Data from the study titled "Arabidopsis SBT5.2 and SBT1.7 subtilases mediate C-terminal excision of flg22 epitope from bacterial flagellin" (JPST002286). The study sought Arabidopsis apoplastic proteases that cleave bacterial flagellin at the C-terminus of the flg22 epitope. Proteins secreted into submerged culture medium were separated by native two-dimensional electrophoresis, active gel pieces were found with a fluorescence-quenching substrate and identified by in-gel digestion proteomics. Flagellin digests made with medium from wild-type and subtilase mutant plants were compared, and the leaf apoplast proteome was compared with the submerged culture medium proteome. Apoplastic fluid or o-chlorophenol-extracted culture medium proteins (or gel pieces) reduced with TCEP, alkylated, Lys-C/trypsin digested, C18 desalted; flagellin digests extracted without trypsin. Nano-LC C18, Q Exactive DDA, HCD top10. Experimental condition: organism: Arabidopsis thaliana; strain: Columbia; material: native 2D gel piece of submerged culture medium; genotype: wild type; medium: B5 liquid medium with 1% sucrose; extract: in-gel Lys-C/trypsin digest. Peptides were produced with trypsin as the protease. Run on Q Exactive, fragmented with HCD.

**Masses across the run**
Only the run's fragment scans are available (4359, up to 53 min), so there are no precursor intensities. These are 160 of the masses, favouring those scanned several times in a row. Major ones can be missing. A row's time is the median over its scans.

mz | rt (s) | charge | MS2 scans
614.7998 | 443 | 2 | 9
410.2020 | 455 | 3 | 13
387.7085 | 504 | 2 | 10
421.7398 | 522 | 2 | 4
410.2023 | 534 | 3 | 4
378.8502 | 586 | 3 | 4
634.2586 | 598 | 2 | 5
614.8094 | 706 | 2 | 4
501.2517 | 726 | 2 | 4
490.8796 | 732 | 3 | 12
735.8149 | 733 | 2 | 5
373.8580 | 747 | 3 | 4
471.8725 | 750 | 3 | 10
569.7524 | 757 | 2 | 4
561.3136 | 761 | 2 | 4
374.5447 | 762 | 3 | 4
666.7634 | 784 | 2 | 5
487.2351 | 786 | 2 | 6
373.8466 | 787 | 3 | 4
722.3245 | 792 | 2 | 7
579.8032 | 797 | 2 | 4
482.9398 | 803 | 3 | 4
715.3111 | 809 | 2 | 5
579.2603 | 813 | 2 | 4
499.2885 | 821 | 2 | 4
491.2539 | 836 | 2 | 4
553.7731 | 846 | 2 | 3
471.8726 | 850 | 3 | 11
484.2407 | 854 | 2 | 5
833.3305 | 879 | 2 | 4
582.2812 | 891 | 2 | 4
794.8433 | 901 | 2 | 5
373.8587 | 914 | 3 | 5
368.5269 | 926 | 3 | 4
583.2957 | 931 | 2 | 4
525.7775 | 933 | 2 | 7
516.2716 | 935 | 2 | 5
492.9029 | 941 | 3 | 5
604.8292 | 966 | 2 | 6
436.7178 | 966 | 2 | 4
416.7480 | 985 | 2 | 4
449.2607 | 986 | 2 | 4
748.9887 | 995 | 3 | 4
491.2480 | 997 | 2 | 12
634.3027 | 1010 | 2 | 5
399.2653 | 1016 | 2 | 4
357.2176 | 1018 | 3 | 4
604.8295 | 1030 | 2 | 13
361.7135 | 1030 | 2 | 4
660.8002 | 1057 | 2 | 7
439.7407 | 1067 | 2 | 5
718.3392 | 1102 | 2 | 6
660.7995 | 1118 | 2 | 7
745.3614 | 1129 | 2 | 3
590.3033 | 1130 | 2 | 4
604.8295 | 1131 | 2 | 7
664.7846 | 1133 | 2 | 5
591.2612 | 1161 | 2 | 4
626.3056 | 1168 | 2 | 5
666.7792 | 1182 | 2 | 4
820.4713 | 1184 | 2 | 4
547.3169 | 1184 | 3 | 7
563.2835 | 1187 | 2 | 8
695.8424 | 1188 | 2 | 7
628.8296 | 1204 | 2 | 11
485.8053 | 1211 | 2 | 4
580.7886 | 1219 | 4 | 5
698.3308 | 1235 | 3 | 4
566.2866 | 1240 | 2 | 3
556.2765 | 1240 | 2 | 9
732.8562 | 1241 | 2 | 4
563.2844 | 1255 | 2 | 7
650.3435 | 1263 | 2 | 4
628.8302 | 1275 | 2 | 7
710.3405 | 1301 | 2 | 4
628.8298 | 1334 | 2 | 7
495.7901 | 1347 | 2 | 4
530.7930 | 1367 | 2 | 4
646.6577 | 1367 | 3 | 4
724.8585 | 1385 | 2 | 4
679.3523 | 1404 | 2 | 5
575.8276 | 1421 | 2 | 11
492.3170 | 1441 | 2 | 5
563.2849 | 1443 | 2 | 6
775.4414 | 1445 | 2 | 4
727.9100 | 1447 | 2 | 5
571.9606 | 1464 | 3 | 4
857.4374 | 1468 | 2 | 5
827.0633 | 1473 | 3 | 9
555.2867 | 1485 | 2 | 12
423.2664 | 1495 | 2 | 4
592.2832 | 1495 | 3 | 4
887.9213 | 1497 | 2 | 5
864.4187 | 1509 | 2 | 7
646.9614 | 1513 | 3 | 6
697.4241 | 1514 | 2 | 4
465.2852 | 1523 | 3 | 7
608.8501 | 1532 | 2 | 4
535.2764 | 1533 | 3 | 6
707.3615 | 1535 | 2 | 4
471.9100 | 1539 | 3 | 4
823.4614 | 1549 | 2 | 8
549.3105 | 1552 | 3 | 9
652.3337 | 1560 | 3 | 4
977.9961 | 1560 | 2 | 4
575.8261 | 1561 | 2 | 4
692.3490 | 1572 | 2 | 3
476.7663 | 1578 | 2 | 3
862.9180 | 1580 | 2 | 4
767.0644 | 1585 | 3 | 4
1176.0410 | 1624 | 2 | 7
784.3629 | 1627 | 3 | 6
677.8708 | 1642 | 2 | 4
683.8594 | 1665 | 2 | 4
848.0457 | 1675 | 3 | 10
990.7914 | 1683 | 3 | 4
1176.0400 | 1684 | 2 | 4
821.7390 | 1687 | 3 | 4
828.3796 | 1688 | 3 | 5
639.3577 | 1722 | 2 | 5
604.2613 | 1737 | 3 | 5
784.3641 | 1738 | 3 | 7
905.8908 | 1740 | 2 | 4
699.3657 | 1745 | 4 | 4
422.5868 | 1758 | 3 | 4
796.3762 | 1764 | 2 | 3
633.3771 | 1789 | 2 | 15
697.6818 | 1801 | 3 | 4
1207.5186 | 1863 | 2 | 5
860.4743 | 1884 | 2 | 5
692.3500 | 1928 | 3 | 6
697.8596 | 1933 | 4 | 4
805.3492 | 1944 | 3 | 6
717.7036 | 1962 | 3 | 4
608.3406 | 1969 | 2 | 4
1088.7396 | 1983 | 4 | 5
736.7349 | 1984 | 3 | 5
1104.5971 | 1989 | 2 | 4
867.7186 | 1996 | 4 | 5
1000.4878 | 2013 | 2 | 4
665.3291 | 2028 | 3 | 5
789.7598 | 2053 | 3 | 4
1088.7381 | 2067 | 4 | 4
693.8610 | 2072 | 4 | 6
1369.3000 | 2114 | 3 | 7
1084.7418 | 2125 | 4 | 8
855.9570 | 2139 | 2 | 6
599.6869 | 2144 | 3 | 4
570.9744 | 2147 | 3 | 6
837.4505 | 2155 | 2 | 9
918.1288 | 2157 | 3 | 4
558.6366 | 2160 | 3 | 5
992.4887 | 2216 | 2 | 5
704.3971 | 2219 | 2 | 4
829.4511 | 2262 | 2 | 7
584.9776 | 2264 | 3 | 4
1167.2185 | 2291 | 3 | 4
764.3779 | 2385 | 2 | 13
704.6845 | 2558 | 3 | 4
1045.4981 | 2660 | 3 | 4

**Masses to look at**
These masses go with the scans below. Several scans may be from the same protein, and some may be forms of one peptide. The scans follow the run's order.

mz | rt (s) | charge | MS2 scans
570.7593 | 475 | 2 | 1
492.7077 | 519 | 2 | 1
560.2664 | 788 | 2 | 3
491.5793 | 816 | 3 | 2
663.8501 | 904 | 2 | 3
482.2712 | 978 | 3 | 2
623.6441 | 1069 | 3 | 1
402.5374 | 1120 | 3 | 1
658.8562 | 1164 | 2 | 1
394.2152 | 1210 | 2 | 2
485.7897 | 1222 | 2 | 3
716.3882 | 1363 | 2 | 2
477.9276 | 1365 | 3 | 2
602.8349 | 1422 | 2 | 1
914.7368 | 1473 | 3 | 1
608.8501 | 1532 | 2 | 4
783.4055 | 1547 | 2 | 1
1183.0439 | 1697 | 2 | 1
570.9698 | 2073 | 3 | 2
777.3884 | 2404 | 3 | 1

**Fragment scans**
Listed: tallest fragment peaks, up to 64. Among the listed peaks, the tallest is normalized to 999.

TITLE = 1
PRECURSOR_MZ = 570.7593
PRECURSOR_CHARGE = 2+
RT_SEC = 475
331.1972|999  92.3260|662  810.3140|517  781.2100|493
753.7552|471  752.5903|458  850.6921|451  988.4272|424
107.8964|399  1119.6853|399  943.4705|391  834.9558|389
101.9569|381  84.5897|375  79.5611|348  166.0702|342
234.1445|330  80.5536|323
Interpretation: RNYTC[Carbamidomethyl]DPSK (confidence 90%)
Protein: Subtilisin-like protease SBT1.7 (SBT1.7, O65351, Arabidopsis thaliana)
Marked peaks: 234.1445: y_2; 331.1972: y_3; 810.3140: b_6

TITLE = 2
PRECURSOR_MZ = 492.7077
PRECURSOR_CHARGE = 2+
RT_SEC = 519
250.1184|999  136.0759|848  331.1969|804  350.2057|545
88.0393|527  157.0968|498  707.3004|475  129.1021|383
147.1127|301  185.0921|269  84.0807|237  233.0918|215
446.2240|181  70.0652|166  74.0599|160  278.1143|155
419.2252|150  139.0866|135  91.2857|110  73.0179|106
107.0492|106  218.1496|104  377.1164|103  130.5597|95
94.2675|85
Interpretation: NYTC[Carbamidomethyl]DPSK (confidence 99%)
Protein: Subtilisin-like protease SBT1.7 (SBT1.7, O65351, Arabidopsis thaliana)
Marked peaks: 70.0652: imm(P); 74.0599: imm(T); 84.0807: imm(K-NH3); 88.0393: imm(D); 129.1021: y_1-H2O; 136.0759: imm(Y); 147.1127: y_1; 157.0968: internal-PS-CO; 185.0921: internal-PS; 250.1184: a_2; 278.1143: b_2; 331.1969: y_3; 446.2240: y_4; 707.3004: y_6

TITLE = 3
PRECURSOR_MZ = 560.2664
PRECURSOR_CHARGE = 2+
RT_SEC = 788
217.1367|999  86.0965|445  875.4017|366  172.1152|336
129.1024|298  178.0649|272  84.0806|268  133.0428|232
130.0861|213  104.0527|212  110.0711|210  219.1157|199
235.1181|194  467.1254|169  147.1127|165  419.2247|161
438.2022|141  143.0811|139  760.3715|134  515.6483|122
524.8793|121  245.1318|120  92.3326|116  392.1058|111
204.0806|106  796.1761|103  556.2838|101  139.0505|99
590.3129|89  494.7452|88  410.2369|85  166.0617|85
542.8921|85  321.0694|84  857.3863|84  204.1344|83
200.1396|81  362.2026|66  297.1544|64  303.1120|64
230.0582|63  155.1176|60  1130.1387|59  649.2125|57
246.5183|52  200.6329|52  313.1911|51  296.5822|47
Interpretation: unassigned

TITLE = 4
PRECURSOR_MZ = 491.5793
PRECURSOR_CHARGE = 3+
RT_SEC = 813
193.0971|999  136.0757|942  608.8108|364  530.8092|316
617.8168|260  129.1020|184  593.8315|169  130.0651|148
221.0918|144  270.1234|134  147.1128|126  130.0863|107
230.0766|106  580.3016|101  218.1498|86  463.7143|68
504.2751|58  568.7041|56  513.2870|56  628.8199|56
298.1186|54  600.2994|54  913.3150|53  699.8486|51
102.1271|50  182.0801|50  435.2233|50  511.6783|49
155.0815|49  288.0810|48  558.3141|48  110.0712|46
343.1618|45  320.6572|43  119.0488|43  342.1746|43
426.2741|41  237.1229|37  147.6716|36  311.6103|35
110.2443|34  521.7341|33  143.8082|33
Interpretation: unknown

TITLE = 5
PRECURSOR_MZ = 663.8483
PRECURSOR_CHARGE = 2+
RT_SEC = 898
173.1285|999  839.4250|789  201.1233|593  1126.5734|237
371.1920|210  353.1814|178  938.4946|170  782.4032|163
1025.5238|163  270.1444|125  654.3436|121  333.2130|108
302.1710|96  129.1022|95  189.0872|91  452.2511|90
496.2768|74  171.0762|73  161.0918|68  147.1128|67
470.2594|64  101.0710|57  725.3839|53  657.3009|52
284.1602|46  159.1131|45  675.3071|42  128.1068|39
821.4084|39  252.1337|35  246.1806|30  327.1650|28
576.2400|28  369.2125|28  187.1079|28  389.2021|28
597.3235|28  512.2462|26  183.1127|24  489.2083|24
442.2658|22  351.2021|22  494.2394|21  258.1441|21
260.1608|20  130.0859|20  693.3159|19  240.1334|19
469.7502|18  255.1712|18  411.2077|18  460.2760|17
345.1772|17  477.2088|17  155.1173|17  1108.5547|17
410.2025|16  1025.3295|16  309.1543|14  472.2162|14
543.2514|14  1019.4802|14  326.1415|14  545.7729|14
Interpretation: TVTSVGGAGTYSVK (confidence 99%)
Protein: Subtilisin-like protease SBT1.7 (SBT1.7, O65351, Arabidopsis thaliana)
Marked peaks: 129.1022: y_1-H2O; 130.0859: y_1-NH3; 147.1128: y_1; 159.1131: internal-SV-CO; 161.0918: internal-TS-CO; 171.0762: internal-TS-H2O; 173.1285: a_2; 183.1127: b_2-H2O; 187.1079: internal-SV; 189.0872: internal-TS; 201.1233: b_2; 246.1806: y_2; 284.1602: b_3-H2O; 302.1710: b_3; 333.2130: y_3; 345.1772: internal-TSVG; 371.1920: b_4-H2O; 389.2021: b_4; 411.2077: y_9-H2O(2+); 469.7502: y_10(2+); 470.2594: b_5-H2O; 496.2768: y_4; 597.3235: y_5; 654.3436: y_6; 725.3839: y_7; 782.4032: y_8; 821.4084: y_9-H2O; 839.4250: y_9; 938.4946: y_10; 1025.5238: y_11; 1108.5547: y_12-H2O; 1126.5734: y_12

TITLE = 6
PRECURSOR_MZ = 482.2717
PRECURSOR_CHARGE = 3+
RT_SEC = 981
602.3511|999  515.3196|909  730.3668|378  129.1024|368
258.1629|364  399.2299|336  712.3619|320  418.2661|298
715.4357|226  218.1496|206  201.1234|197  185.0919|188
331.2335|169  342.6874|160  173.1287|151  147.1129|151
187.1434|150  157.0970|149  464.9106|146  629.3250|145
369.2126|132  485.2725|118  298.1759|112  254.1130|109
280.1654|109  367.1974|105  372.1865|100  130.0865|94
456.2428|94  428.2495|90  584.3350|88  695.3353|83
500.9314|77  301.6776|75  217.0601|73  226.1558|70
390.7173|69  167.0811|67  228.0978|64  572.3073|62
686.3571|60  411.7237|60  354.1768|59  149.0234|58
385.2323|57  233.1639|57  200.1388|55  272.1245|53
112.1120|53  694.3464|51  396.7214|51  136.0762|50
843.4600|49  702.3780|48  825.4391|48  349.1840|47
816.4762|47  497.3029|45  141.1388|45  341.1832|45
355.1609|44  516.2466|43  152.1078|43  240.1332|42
Interpretation: KQDLSGTISPSLAK (confidence 99%)
Protein: Receptor-like kinase TMK3 (TMK3, Q9SIT1, Arabidopsis thaliana)
Marked peaks: 129.1024: y_1-H2O; 130.0865: y_1-NH3; 147.1129: y_1; 157.0970: internal-SP-CO; 167.0811: internal-SP-H2O; 185.0919: internal-SP; 200.1388: y_2-H2O; 201.1234: y_2-NH3; 218.1496: y_2; 240.1332: b_2-NH3; 254.1130: internal-SPS-H2O; 258.1629: y_5(2+); 272.1245: internal-SPS; 280.1654: internal-ISP-H2O; 298.1759: internal-ISP; 301.6776: y_6(2+); 331.2335: y_3; 354.1768: b_3-H2O; 355.1609: b_3-NH3; 369.2126: internal-PSLA; 372.1865: b_3; 418.2661: y_4; 428.2495: y_9-H2O(2+); 485.2725: b_4; 497.3029: y_5-H2O; 515.3196: y_5; 572.3073: b_5; 584.3350: y_6-H2O; 602.3511: y_6; 629.3250: b_6; 702.3780: a_7; 712.3619: b_7-H2O; 715.4357: y_7; 730.3668: b_7; 816.4762: y_8; 825.4391: b_8-H2O; 843.4600: b_8

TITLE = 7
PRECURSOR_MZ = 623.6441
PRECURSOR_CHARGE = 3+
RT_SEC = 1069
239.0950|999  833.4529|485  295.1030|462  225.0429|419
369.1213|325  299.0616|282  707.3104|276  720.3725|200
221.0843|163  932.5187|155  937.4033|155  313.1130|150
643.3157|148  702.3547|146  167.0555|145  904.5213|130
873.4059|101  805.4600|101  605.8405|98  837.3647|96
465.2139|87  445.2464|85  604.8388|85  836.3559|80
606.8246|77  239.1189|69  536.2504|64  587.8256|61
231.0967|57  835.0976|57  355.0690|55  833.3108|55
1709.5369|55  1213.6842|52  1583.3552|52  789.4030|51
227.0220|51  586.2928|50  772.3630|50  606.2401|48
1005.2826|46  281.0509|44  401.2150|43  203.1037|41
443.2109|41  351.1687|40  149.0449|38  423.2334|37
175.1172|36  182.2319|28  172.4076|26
Interpretation: FRDTVTLVTEGNANM[Oxidation]GK (confidence 99%)
Protein: Receptor-like kinase TMK3 (TMK3, Q9SIT1, Arabidopsis thaliana)
Marked peaks: 351.1687: y_3; 401.2150: y_4-CH4SO; 465.2139: y_4; 536.2504: y_5; 586.2928: y_6-CH4SO; 643.3157: y_7-CH4SO; 702.3547: b_6-H2O; 707.3104: y_7; 720.3725: b_6; 772.3630: y_8-CH4SO; 805.4600: a_7; 833.4529: b_7; 836.3559: y_8; 873.4059: y_9-CH4SO; 904.5213: a_8; 932.5187: b_8; 937.4033: y_9

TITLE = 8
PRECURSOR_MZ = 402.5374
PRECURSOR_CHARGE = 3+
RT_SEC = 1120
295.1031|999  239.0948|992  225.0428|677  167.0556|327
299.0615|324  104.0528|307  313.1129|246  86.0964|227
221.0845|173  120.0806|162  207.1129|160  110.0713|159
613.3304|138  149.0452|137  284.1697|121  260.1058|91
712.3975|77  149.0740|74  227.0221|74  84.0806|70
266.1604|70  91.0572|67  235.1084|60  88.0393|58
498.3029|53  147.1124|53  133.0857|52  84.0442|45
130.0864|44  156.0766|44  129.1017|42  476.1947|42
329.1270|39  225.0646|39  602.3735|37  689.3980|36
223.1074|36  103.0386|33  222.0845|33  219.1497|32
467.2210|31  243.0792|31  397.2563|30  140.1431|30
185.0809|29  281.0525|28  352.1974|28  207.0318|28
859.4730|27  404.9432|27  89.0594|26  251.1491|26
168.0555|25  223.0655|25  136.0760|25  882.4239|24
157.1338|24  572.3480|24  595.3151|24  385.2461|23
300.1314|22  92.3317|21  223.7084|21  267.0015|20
Interpretation: MQSFVDTLHK (confidence 99%)
Protein: Maltase (AT9943_LOCUS18913, A0A7G2FDZ4, Arabidopsis thaliana)
Marked peaks: 84.0442: imm(Q-NH3); 84.0806: imm(K-NH3); 86.0964: imm(L/I); 88.0393: imm(D); 104.0528: imm(M); 110.0713: imm(H); 120.0806: imm(F); 129.1017: y_1-H2O; 130.0864: y_1-NH3; 147.1124: y_1; 243.0792: b_2-NH3; 260.1058: b_2; 266.1604: y_2-H2O; 284.1697: y_2; 329.1270: b_3-H2O; 352.1974: internal-TLH; 397.2563: y_3; 467.2210: internal-DTLH; 476.1947: b_4-H2O; 498.3029: y_4; 595.3151: y_5-H2O; 613.3304: y_5; 712.3975: y_6; 859.4730: y_7

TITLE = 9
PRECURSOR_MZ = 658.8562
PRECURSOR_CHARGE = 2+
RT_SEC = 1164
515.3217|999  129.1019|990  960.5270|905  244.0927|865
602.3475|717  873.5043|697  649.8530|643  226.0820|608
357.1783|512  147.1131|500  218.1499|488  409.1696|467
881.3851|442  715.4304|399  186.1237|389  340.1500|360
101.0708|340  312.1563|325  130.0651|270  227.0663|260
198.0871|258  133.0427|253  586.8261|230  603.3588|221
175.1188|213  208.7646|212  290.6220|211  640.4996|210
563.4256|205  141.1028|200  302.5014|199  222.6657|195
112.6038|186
Relative to scan 6, this peptide measures about 128.10 Da lighter. Recurring here: that scan's y_1, y_2, y_5, y_6 and y_7. Shifted by that mass: scan 6's b_3 to 244.0927 (b_2 here), b_4 to 357.1783 (b_3 here).
Interpretation: QDLSGTISPSLAK (confidence 99%)
Protein: Receptor-like kinase TMK3 (TMK3, Q9SIT1, Arabidopsis thaliana)
Marked peaks: 101.0708: a_1; 129.1019: y_1-H2O; 147.1131: y_1; 218.1499: y_2; 226.0820: b_2-H2O; 227.0663: b_2-NH3; 244.0927: b_2; 340.1500: b_3-NH3; 357.1783: b_3; 515.3217: y_5; 602.3475: y_6; 649.8530: precursor-H2O(2+); 715.4304: y_7; 873.5043: y_9; 960.5270: y_10

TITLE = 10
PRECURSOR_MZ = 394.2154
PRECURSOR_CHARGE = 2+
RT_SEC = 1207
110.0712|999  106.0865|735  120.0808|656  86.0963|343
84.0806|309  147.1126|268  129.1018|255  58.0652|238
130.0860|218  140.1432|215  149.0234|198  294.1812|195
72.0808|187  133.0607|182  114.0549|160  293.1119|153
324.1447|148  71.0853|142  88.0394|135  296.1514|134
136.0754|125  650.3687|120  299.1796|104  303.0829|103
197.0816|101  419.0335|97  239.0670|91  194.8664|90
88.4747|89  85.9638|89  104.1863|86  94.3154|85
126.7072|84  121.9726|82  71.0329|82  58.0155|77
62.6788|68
Interpretation: unidentified

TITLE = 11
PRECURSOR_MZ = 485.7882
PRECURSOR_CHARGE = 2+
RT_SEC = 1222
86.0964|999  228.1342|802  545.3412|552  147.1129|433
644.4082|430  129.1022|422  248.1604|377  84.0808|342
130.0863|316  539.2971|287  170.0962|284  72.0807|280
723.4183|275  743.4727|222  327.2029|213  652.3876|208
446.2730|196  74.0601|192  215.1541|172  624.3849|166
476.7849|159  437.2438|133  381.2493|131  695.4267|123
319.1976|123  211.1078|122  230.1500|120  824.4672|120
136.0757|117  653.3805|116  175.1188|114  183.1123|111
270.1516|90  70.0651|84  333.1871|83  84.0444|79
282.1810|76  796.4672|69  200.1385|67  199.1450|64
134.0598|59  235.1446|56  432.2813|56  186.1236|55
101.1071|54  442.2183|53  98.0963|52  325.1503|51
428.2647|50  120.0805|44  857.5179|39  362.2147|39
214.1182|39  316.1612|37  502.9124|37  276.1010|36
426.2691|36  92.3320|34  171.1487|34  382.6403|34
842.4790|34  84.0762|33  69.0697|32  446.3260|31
Interpretation: GRVPELATK (confidence 95%)
Protein: Uncharacterized protein LOC142171364 (LOC142171364, A0AC58SXY4, Nicotiana tabacum)
Marked peaks: 70.0651: imm(P); 72.0807: imm(V); 74.0601: imm(T); 84.0444: imm(E-H2O); 84.0808: imm(K-NH3); 86.0964: imm(L/I); 101.1071: imm(K); 129.1022: y_1-H2O; 130.0863: y_1-NH3; 147.1129: y_1; 230.1500: y_2-H2O; 248.1604: y_2; 270.1516: b_5(2+); 319.1976: y_3; 362.2147: b_7(2+); 432.2813: y_4; 476.7849: precursor-H2O(2+); 539.2971: b_5; 624.3849: a_6; 652.3876: b_6; 695.4267: a_7; 723.4183: b_7; 796.4672: a_8; 824.4672: b_8
Likely co-fragmented peptide: LNVVVISAR/2 at m/z 485.80, with 175.1188: y_1; 228.1342: b_2; 327.2029: b_3; 333.1871: y_3; 446.2730: y_4; 545.3412: y_5; 644.4082: y_6

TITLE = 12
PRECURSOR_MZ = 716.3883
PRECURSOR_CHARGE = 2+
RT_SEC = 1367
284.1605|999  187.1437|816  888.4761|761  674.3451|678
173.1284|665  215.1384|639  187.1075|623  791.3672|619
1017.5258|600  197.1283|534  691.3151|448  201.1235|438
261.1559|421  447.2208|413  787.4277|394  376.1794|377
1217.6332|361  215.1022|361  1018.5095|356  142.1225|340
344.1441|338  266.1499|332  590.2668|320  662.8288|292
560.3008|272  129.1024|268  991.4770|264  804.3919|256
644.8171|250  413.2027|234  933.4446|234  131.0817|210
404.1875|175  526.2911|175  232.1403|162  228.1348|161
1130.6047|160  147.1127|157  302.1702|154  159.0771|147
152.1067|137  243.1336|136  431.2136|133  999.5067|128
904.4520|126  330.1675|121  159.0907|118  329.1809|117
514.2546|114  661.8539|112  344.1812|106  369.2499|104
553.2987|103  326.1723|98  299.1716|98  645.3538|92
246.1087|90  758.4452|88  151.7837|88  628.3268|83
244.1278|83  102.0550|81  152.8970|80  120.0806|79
Interpretation: LTSLETINLADNK (confidence 99%)
Protein: Receptor-like kinase TMK3 (TMK3, Q9SIT1, Arabidopsis thaliana)
Marked peaks: 102.0550: imm(E); 129.1024: y_1-H2O; 147.1127: y_1; 173.1284: internal-SL-CO; 187.1437: a_2; 197.1283: b_2-H2O; 201.1235: internal-SL; 215.1384: b_2; 228.1348: internal-IN; 243.1336: internal-LE; 244.1278: y_2-NH3; 261.1559: y_2; 284.1605: b_3-H2O; 299.1716: internal-NLA; 302.1702: b_3; 326.1723: internal-LET-H2O; 329.1809: internal-TIN; 330.1675: internal-SLE; 344.1812: internal-LET; 376.1794: y_3; 431.2136: internal-TSLE; 447.2208: y_4; 526.2911: b_5-H2O; 560.3008: y_5; 674.3451: y_6; 787.4277: y_7; 888.4761: y_8; 999.5067: y_9-H2O; 1017.5258: y_9; 1130.6047: y_10; 1217.6332: y_11

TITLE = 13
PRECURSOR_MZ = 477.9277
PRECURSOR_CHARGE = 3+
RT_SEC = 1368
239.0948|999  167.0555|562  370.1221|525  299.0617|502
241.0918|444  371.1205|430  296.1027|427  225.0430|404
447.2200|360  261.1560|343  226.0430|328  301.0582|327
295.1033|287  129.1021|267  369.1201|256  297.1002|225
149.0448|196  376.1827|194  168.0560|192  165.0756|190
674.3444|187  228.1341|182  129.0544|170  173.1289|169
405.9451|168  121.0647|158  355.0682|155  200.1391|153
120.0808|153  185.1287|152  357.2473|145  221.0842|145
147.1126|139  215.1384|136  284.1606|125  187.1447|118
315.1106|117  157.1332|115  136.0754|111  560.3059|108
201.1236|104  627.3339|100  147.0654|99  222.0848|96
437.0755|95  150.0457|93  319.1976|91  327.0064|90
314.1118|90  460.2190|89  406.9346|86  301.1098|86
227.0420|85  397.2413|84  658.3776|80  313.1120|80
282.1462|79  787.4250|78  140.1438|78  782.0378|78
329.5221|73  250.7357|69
Same neutral mass as scan 12, in a different charge state and at about the same time. Shared peaks include that scan's b_2, y_1, y_2, y_3, y_4, y_5, y_6 and y_7.
Interpretation: LTSLETINLADNK (confidence 99%)
Protein: Receptor-like kinase TMK3 (TMK3, Q9SIT1, Arabidopsis thaliana)
Marked peaks: 129.1021: y_1-H2O; 147.1126: y_1; 187.1447: a_2; 215.1384: b_2; 261.1560: y_2; 284.1606: b_3-H2O; 376.1827: y_3; 397.2413: b_4-H2O; 447.2200: y_4; 560.3059: y_5; 627.3339: b_6-H2O; 674.3444: y_6; 787.4250: y_7

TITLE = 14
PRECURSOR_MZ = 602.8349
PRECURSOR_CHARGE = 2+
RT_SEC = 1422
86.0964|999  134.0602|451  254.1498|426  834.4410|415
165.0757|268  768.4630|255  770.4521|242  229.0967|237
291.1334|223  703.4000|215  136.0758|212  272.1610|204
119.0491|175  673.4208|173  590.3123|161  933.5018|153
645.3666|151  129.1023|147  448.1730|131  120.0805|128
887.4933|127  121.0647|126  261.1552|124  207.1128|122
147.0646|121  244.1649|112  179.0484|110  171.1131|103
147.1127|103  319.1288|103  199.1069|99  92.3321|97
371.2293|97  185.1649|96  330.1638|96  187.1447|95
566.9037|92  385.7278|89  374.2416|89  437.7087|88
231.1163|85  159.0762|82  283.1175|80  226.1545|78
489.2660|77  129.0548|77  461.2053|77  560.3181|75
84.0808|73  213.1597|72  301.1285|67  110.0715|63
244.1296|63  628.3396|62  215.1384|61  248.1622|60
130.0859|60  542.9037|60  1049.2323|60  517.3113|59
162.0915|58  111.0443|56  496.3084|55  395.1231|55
Interpretation: GTIVMITDLNK (confidence 99%)
Protein: Expansin-like A1 (EXLA1, Q9LZT4, Arabidopsis thaliana)
Marked peaks: 84.0808: imm(K-NH3); 86.0964: imm(L/I); 129.1023: y_1-H2O; 130.0859: y_1-NH3; 147.1127: y_1; 159.0762: b_2; 244.1296: y_2-NH3; 244.1649: a_3; 254.1498: b_3-H2O; 261.1552: y_2; 272.1610: b_3; 330.1638: internal-ITD; 371.2293: b_4; 374.2416: y_3; 461.2053: internal-MITD; 489.2660: y_4; 590.3123: y_5; 703.4000: y_6; 834.4410: y_7; 933.5018: y_8

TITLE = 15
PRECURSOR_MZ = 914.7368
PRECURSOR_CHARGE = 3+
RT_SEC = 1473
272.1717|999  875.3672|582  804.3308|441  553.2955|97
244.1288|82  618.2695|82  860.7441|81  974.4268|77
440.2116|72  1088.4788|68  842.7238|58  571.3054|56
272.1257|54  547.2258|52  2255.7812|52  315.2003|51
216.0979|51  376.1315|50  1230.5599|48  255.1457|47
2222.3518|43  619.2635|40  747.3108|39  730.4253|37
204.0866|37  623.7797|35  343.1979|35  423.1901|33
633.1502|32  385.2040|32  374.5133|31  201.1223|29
Interpretation: SVGVDIVNNM[Oxidation]NSFC[Carbamidomethyl]TNVAGEAC[Carbamidomethyl]DPR (confidence 90%)
Protein: Receptor-like kinase TMK3 (TMK3, Q9SIT1, Arabidopsis thaliana)
Marked peaks: 216.0979: internal-TN; 244.1288: b_3; 255.1457: y_2-NH3; 272.1257: internal-GVD; 272.1717: y_2; 315.2003: a_4; 343.1979: b_4; 376.1315: internal-NNM[Oxidation]; 440.2116: b_5-H2O; 547.2258: y_4; 553.2955: b_6-H2O; 571.3054: b_6; 618.2695: y_5; 747.3108: y_6; 804.3308: y_7; 875.3672: y_8; 974.4268: y_9; 1088.4788: y_10

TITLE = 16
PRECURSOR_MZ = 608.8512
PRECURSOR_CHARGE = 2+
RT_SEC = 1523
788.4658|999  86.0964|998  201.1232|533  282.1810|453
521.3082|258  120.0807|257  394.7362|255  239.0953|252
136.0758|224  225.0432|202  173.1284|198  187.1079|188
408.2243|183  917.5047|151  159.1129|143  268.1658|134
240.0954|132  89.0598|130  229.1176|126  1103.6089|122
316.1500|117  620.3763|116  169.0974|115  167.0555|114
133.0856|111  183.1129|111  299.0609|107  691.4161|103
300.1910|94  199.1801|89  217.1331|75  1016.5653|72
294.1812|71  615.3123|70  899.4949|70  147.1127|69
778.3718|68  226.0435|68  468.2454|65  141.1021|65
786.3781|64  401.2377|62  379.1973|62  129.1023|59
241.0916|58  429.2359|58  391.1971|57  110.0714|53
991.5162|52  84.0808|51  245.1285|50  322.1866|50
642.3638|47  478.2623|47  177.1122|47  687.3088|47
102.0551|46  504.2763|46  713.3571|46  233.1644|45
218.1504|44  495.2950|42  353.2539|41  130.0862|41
Interpretation: ISVEPAVLNFK (confidence 99%)
Protein: Subtilisin-like protease SBT1.7 (SBT1.7, O65351, Arabidopsis thaliana)
Marked peaks: 84.0808: imm(K-NH3); 86.0964: imm(L/I); 102.0551: imm(E); 120.0807: imm(F); 129.1023: y_1-H2O; 130.0862: y_1-NH3; 141.1021: internal-PA-CO; 147.1127: y_1; 159.1129: internal-SV-CO; 169.0974: internal-PA; 173.1284: a_2; 183.1129: b_2-H2O; 187.1079: internal-SV; 201.1232: b_2; 229.1176: internal-VE; 268.1658: internal-PAV; 282.1810: b_3-H2O; 294.1812: y_2; 300.1910: b_3; 316.1500: internal-SVE; 391.1971: y_3-NH3; 394.7362: y_7(2+); 401.2377: a_4; 408.2243: y_3; 429.2359: b_4; 495.2950: internal-PAVLN; 504.2763: y_4-NH3; 521.3082: y_4; 620.3763: y_5; 642.3638: internal-PAVLNF; 691.4161: y_6; 788.4658: y_7; 899.4949: y_8-H2O; 917.5047: y_8; 1103.6089: y_10

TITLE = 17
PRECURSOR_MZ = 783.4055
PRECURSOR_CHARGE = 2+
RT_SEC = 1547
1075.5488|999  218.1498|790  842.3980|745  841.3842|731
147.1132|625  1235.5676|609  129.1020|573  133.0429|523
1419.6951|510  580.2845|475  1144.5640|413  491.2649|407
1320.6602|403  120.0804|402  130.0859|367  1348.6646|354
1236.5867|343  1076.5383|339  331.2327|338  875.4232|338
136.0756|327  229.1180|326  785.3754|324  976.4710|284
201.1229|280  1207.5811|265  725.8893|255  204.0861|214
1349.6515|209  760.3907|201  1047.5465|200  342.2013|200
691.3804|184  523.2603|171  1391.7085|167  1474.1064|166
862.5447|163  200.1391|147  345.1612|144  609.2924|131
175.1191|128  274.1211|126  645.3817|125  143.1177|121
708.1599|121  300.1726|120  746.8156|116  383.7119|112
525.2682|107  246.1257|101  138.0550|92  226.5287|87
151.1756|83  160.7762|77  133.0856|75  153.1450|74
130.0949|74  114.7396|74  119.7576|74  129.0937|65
Interpretation: none found

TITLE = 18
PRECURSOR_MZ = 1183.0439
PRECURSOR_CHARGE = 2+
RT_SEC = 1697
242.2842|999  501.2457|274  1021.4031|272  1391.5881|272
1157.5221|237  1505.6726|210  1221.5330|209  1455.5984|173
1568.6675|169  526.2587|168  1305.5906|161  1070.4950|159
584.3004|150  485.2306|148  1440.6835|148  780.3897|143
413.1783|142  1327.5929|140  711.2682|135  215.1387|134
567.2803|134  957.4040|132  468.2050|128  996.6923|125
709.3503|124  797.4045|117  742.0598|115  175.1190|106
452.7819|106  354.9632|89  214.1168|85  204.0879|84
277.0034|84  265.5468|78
Interpretation: AIADNVNVLSM[Oxidation]SLGGGM[Oxidation]SDYYR (confidence 90%)
Protein: Subtilisin-like protease SBT1.7 (SBT1.7, O65351, Arabidopsis thaliana)
Marked peaks: 175.1190: y_1; 468.2050: b_5-NH3; 485.2306: b_5; 501.2457: y_3; 567.2803: b_6-NH3; 584.3004: b_6; 780.3897: b_8-NH3; 797.4045: b_8; 957.4040: y_9-CH4SO; 1021.4031: y_9; 1070.4950: y_10-CH4SO; 1157.5221: y_11-CH4SO; 1221.5330: y_11; 1391.5881: y_13-CH4SO; 1455.5984: y_13; 1568.6675: y_14

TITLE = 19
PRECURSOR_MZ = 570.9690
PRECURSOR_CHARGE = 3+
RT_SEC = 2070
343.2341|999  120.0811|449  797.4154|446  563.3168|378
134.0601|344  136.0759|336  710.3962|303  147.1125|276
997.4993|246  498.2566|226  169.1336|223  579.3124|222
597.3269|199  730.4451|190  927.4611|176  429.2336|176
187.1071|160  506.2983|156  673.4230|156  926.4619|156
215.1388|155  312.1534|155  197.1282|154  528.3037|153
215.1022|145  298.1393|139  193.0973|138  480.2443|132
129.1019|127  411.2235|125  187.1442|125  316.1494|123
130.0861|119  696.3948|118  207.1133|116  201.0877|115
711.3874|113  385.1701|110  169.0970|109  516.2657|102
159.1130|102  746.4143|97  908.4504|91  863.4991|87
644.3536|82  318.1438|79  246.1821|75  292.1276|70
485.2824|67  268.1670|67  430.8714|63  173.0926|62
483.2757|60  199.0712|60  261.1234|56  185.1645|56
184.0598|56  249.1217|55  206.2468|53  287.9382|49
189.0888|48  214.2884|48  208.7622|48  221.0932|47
Interpretation: VDTLVSVAESFGYPVK (confidence 99%)
Protein: Receptor-like kinase TMK3 (TMK3, Q9SIT1, Arabidopsis thaliana)
Marked peaks: 120.0811: imm(F); 129.1019: y_1-H2O; 130.0861: y_1-NH3; 136.0759: imm(Y); 147.1125: y_1; 169.1336: internal-PV-CO; 173.0926: internal-AE-CO; 187.1071: a_2; 187.1442: internal-TL-CO; 193.0973: internal-GY-CO; 197.1282: internal-PV; 201.0877: internal-AE; 215.1022: b_2; 215.1388: internal-TL; 221.0932: internal-GY; 246.1821: y_2; 261.1234: internal-YP; 292.1276: internal-SFG; 298.1393: b_3-H2O; 316.1494: b_3; 318.1438: internal-GYP; 343.2341: y_3; 411.2235: b_4-H2O; 429.2336: b_4; 506.2983: y_4; 528.3037: b_5; 563.3168: y_5; 597.3269: b_6-H2O; 696.3948: b_7-H2O; 710.3962: y_6; 797.4154: y_7; 908.4504: y_8-H2O; 926.4619: y_8; 927.4611: y_8 M+1; 997.4993: y_9

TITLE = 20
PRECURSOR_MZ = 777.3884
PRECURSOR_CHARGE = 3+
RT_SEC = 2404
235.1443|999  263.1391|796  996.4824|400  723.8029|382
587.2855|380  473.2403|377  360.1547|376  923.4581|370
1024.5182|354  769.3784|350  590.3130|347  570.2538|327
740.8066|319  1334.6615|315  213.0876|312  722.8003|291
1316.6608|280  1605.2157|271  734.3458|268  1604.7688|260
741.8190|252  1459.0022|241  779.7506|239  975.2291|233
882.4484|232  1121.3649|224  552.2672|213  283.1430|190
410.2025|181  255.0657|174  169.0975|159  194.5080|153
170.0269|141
Interpretation: VYFPDFLNPAAATFWSNEIK (confidence 90%)
Protein: Maltase (AT9943_LOCUS18913, A0A7G2FDZ4, Arabidopsis thaliana)
Marked peaks: 169.0975: internal-PA; 213.0876: internal-PD; 235.1443: a_2; 263.1391: b_2; 360.1547: internal-FPD; 410.2025: b_3; 473.2403: internal-PDFL; 587.2855: internal-PDFLN; 590.3130: y_5; 882.4484: b_7; 923.4581: y_7; 996.4824: b_8; 1024.5182: y_8; 1316.6608: y_12-H2O; 1334.6615: y_12

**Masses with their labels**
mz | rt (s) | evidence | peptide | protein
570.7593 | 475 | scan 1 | RNYTC[Carbamidomethyl]DPSK | SBT1.7
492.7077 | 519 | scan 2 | NYTC[Carbamidomethyl]DPSK | SBT1.7
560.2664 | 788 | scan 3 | not assigned | -
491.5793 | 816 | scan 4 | not assigned | -
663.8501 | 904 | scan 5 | TVTSVGGAGTYSVK | SBT1.7
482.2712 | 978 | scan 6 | KQDLSGTISPSLAK | TMK3
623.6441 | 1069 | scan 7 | FRDTVTLVTEGNANM[Oxidation]GK | TMK3
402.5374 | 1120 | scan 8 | MQSFVDTLHK | Maltase (A0A7G2FDZ4)
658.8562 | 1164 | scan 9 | QDLSGTISPSLAK | TMK3
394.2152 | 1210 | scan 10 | not assigned | -
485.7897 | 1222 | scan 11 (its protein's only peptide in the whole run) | GRVPELATK | Uncharacterized protein LOC142171364 (A0AC58SXY4) (rests on one peptide)
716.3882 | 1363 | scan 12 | LTSLETINLADNK | TMK3
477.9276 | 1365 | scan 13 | LTSLETINLADNK | TMK3
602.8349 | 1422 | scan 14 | GTIVMITDLNK | EXLA1
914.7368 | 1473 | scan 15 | SVGVDIVNNM[Oxidation]NSFC[Carbamidomethyl]TNVAGEAC[Carbamidomethyl]DPR | TMK3
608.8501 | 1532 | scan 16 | ISVEPAVLNFK | SBT1.7
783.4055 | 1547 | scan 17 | not assigned | -
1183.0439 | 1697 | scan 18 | AIADNVNVLSM[Oxidation]SLGGGM[Oxidation]SDYYR | SBT1.7
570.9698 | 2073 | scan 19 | VDTLVSVAESFGYPVK | TMK3
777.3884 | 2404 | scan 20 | VYFPDFLNPAAATFWSNEIK | Maltase (A0A7G2FDZ4)

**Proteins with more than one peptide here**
- Scans 1, 2, 5, 16 and 18: 5 peptides of Subtilisin-like protease SBT1.7 (SBT1.7, O65351, Arabidopsis thaliana). These scans cover residues 270-291, 643-651, 678-691 and 701-711 of its 757 residues.
- Scans 6, 7, 9, 12, 13, 15 and 19: 6 peptides of Receptor-like kinase TMK3 (TMK3, Q9SIT1, Arabidopsis thaliana). These scans cover residues 302-342, 373-399 and 431-447 of its 943 residues.
- Scans 8 and 20: 2 peptides of Maltase (AT9943_LOCUS18913, A0A7G2FDZ4, Arabidopsis thaliana). These scans cover residues 791-800 and 848-867 of its 1324 residues.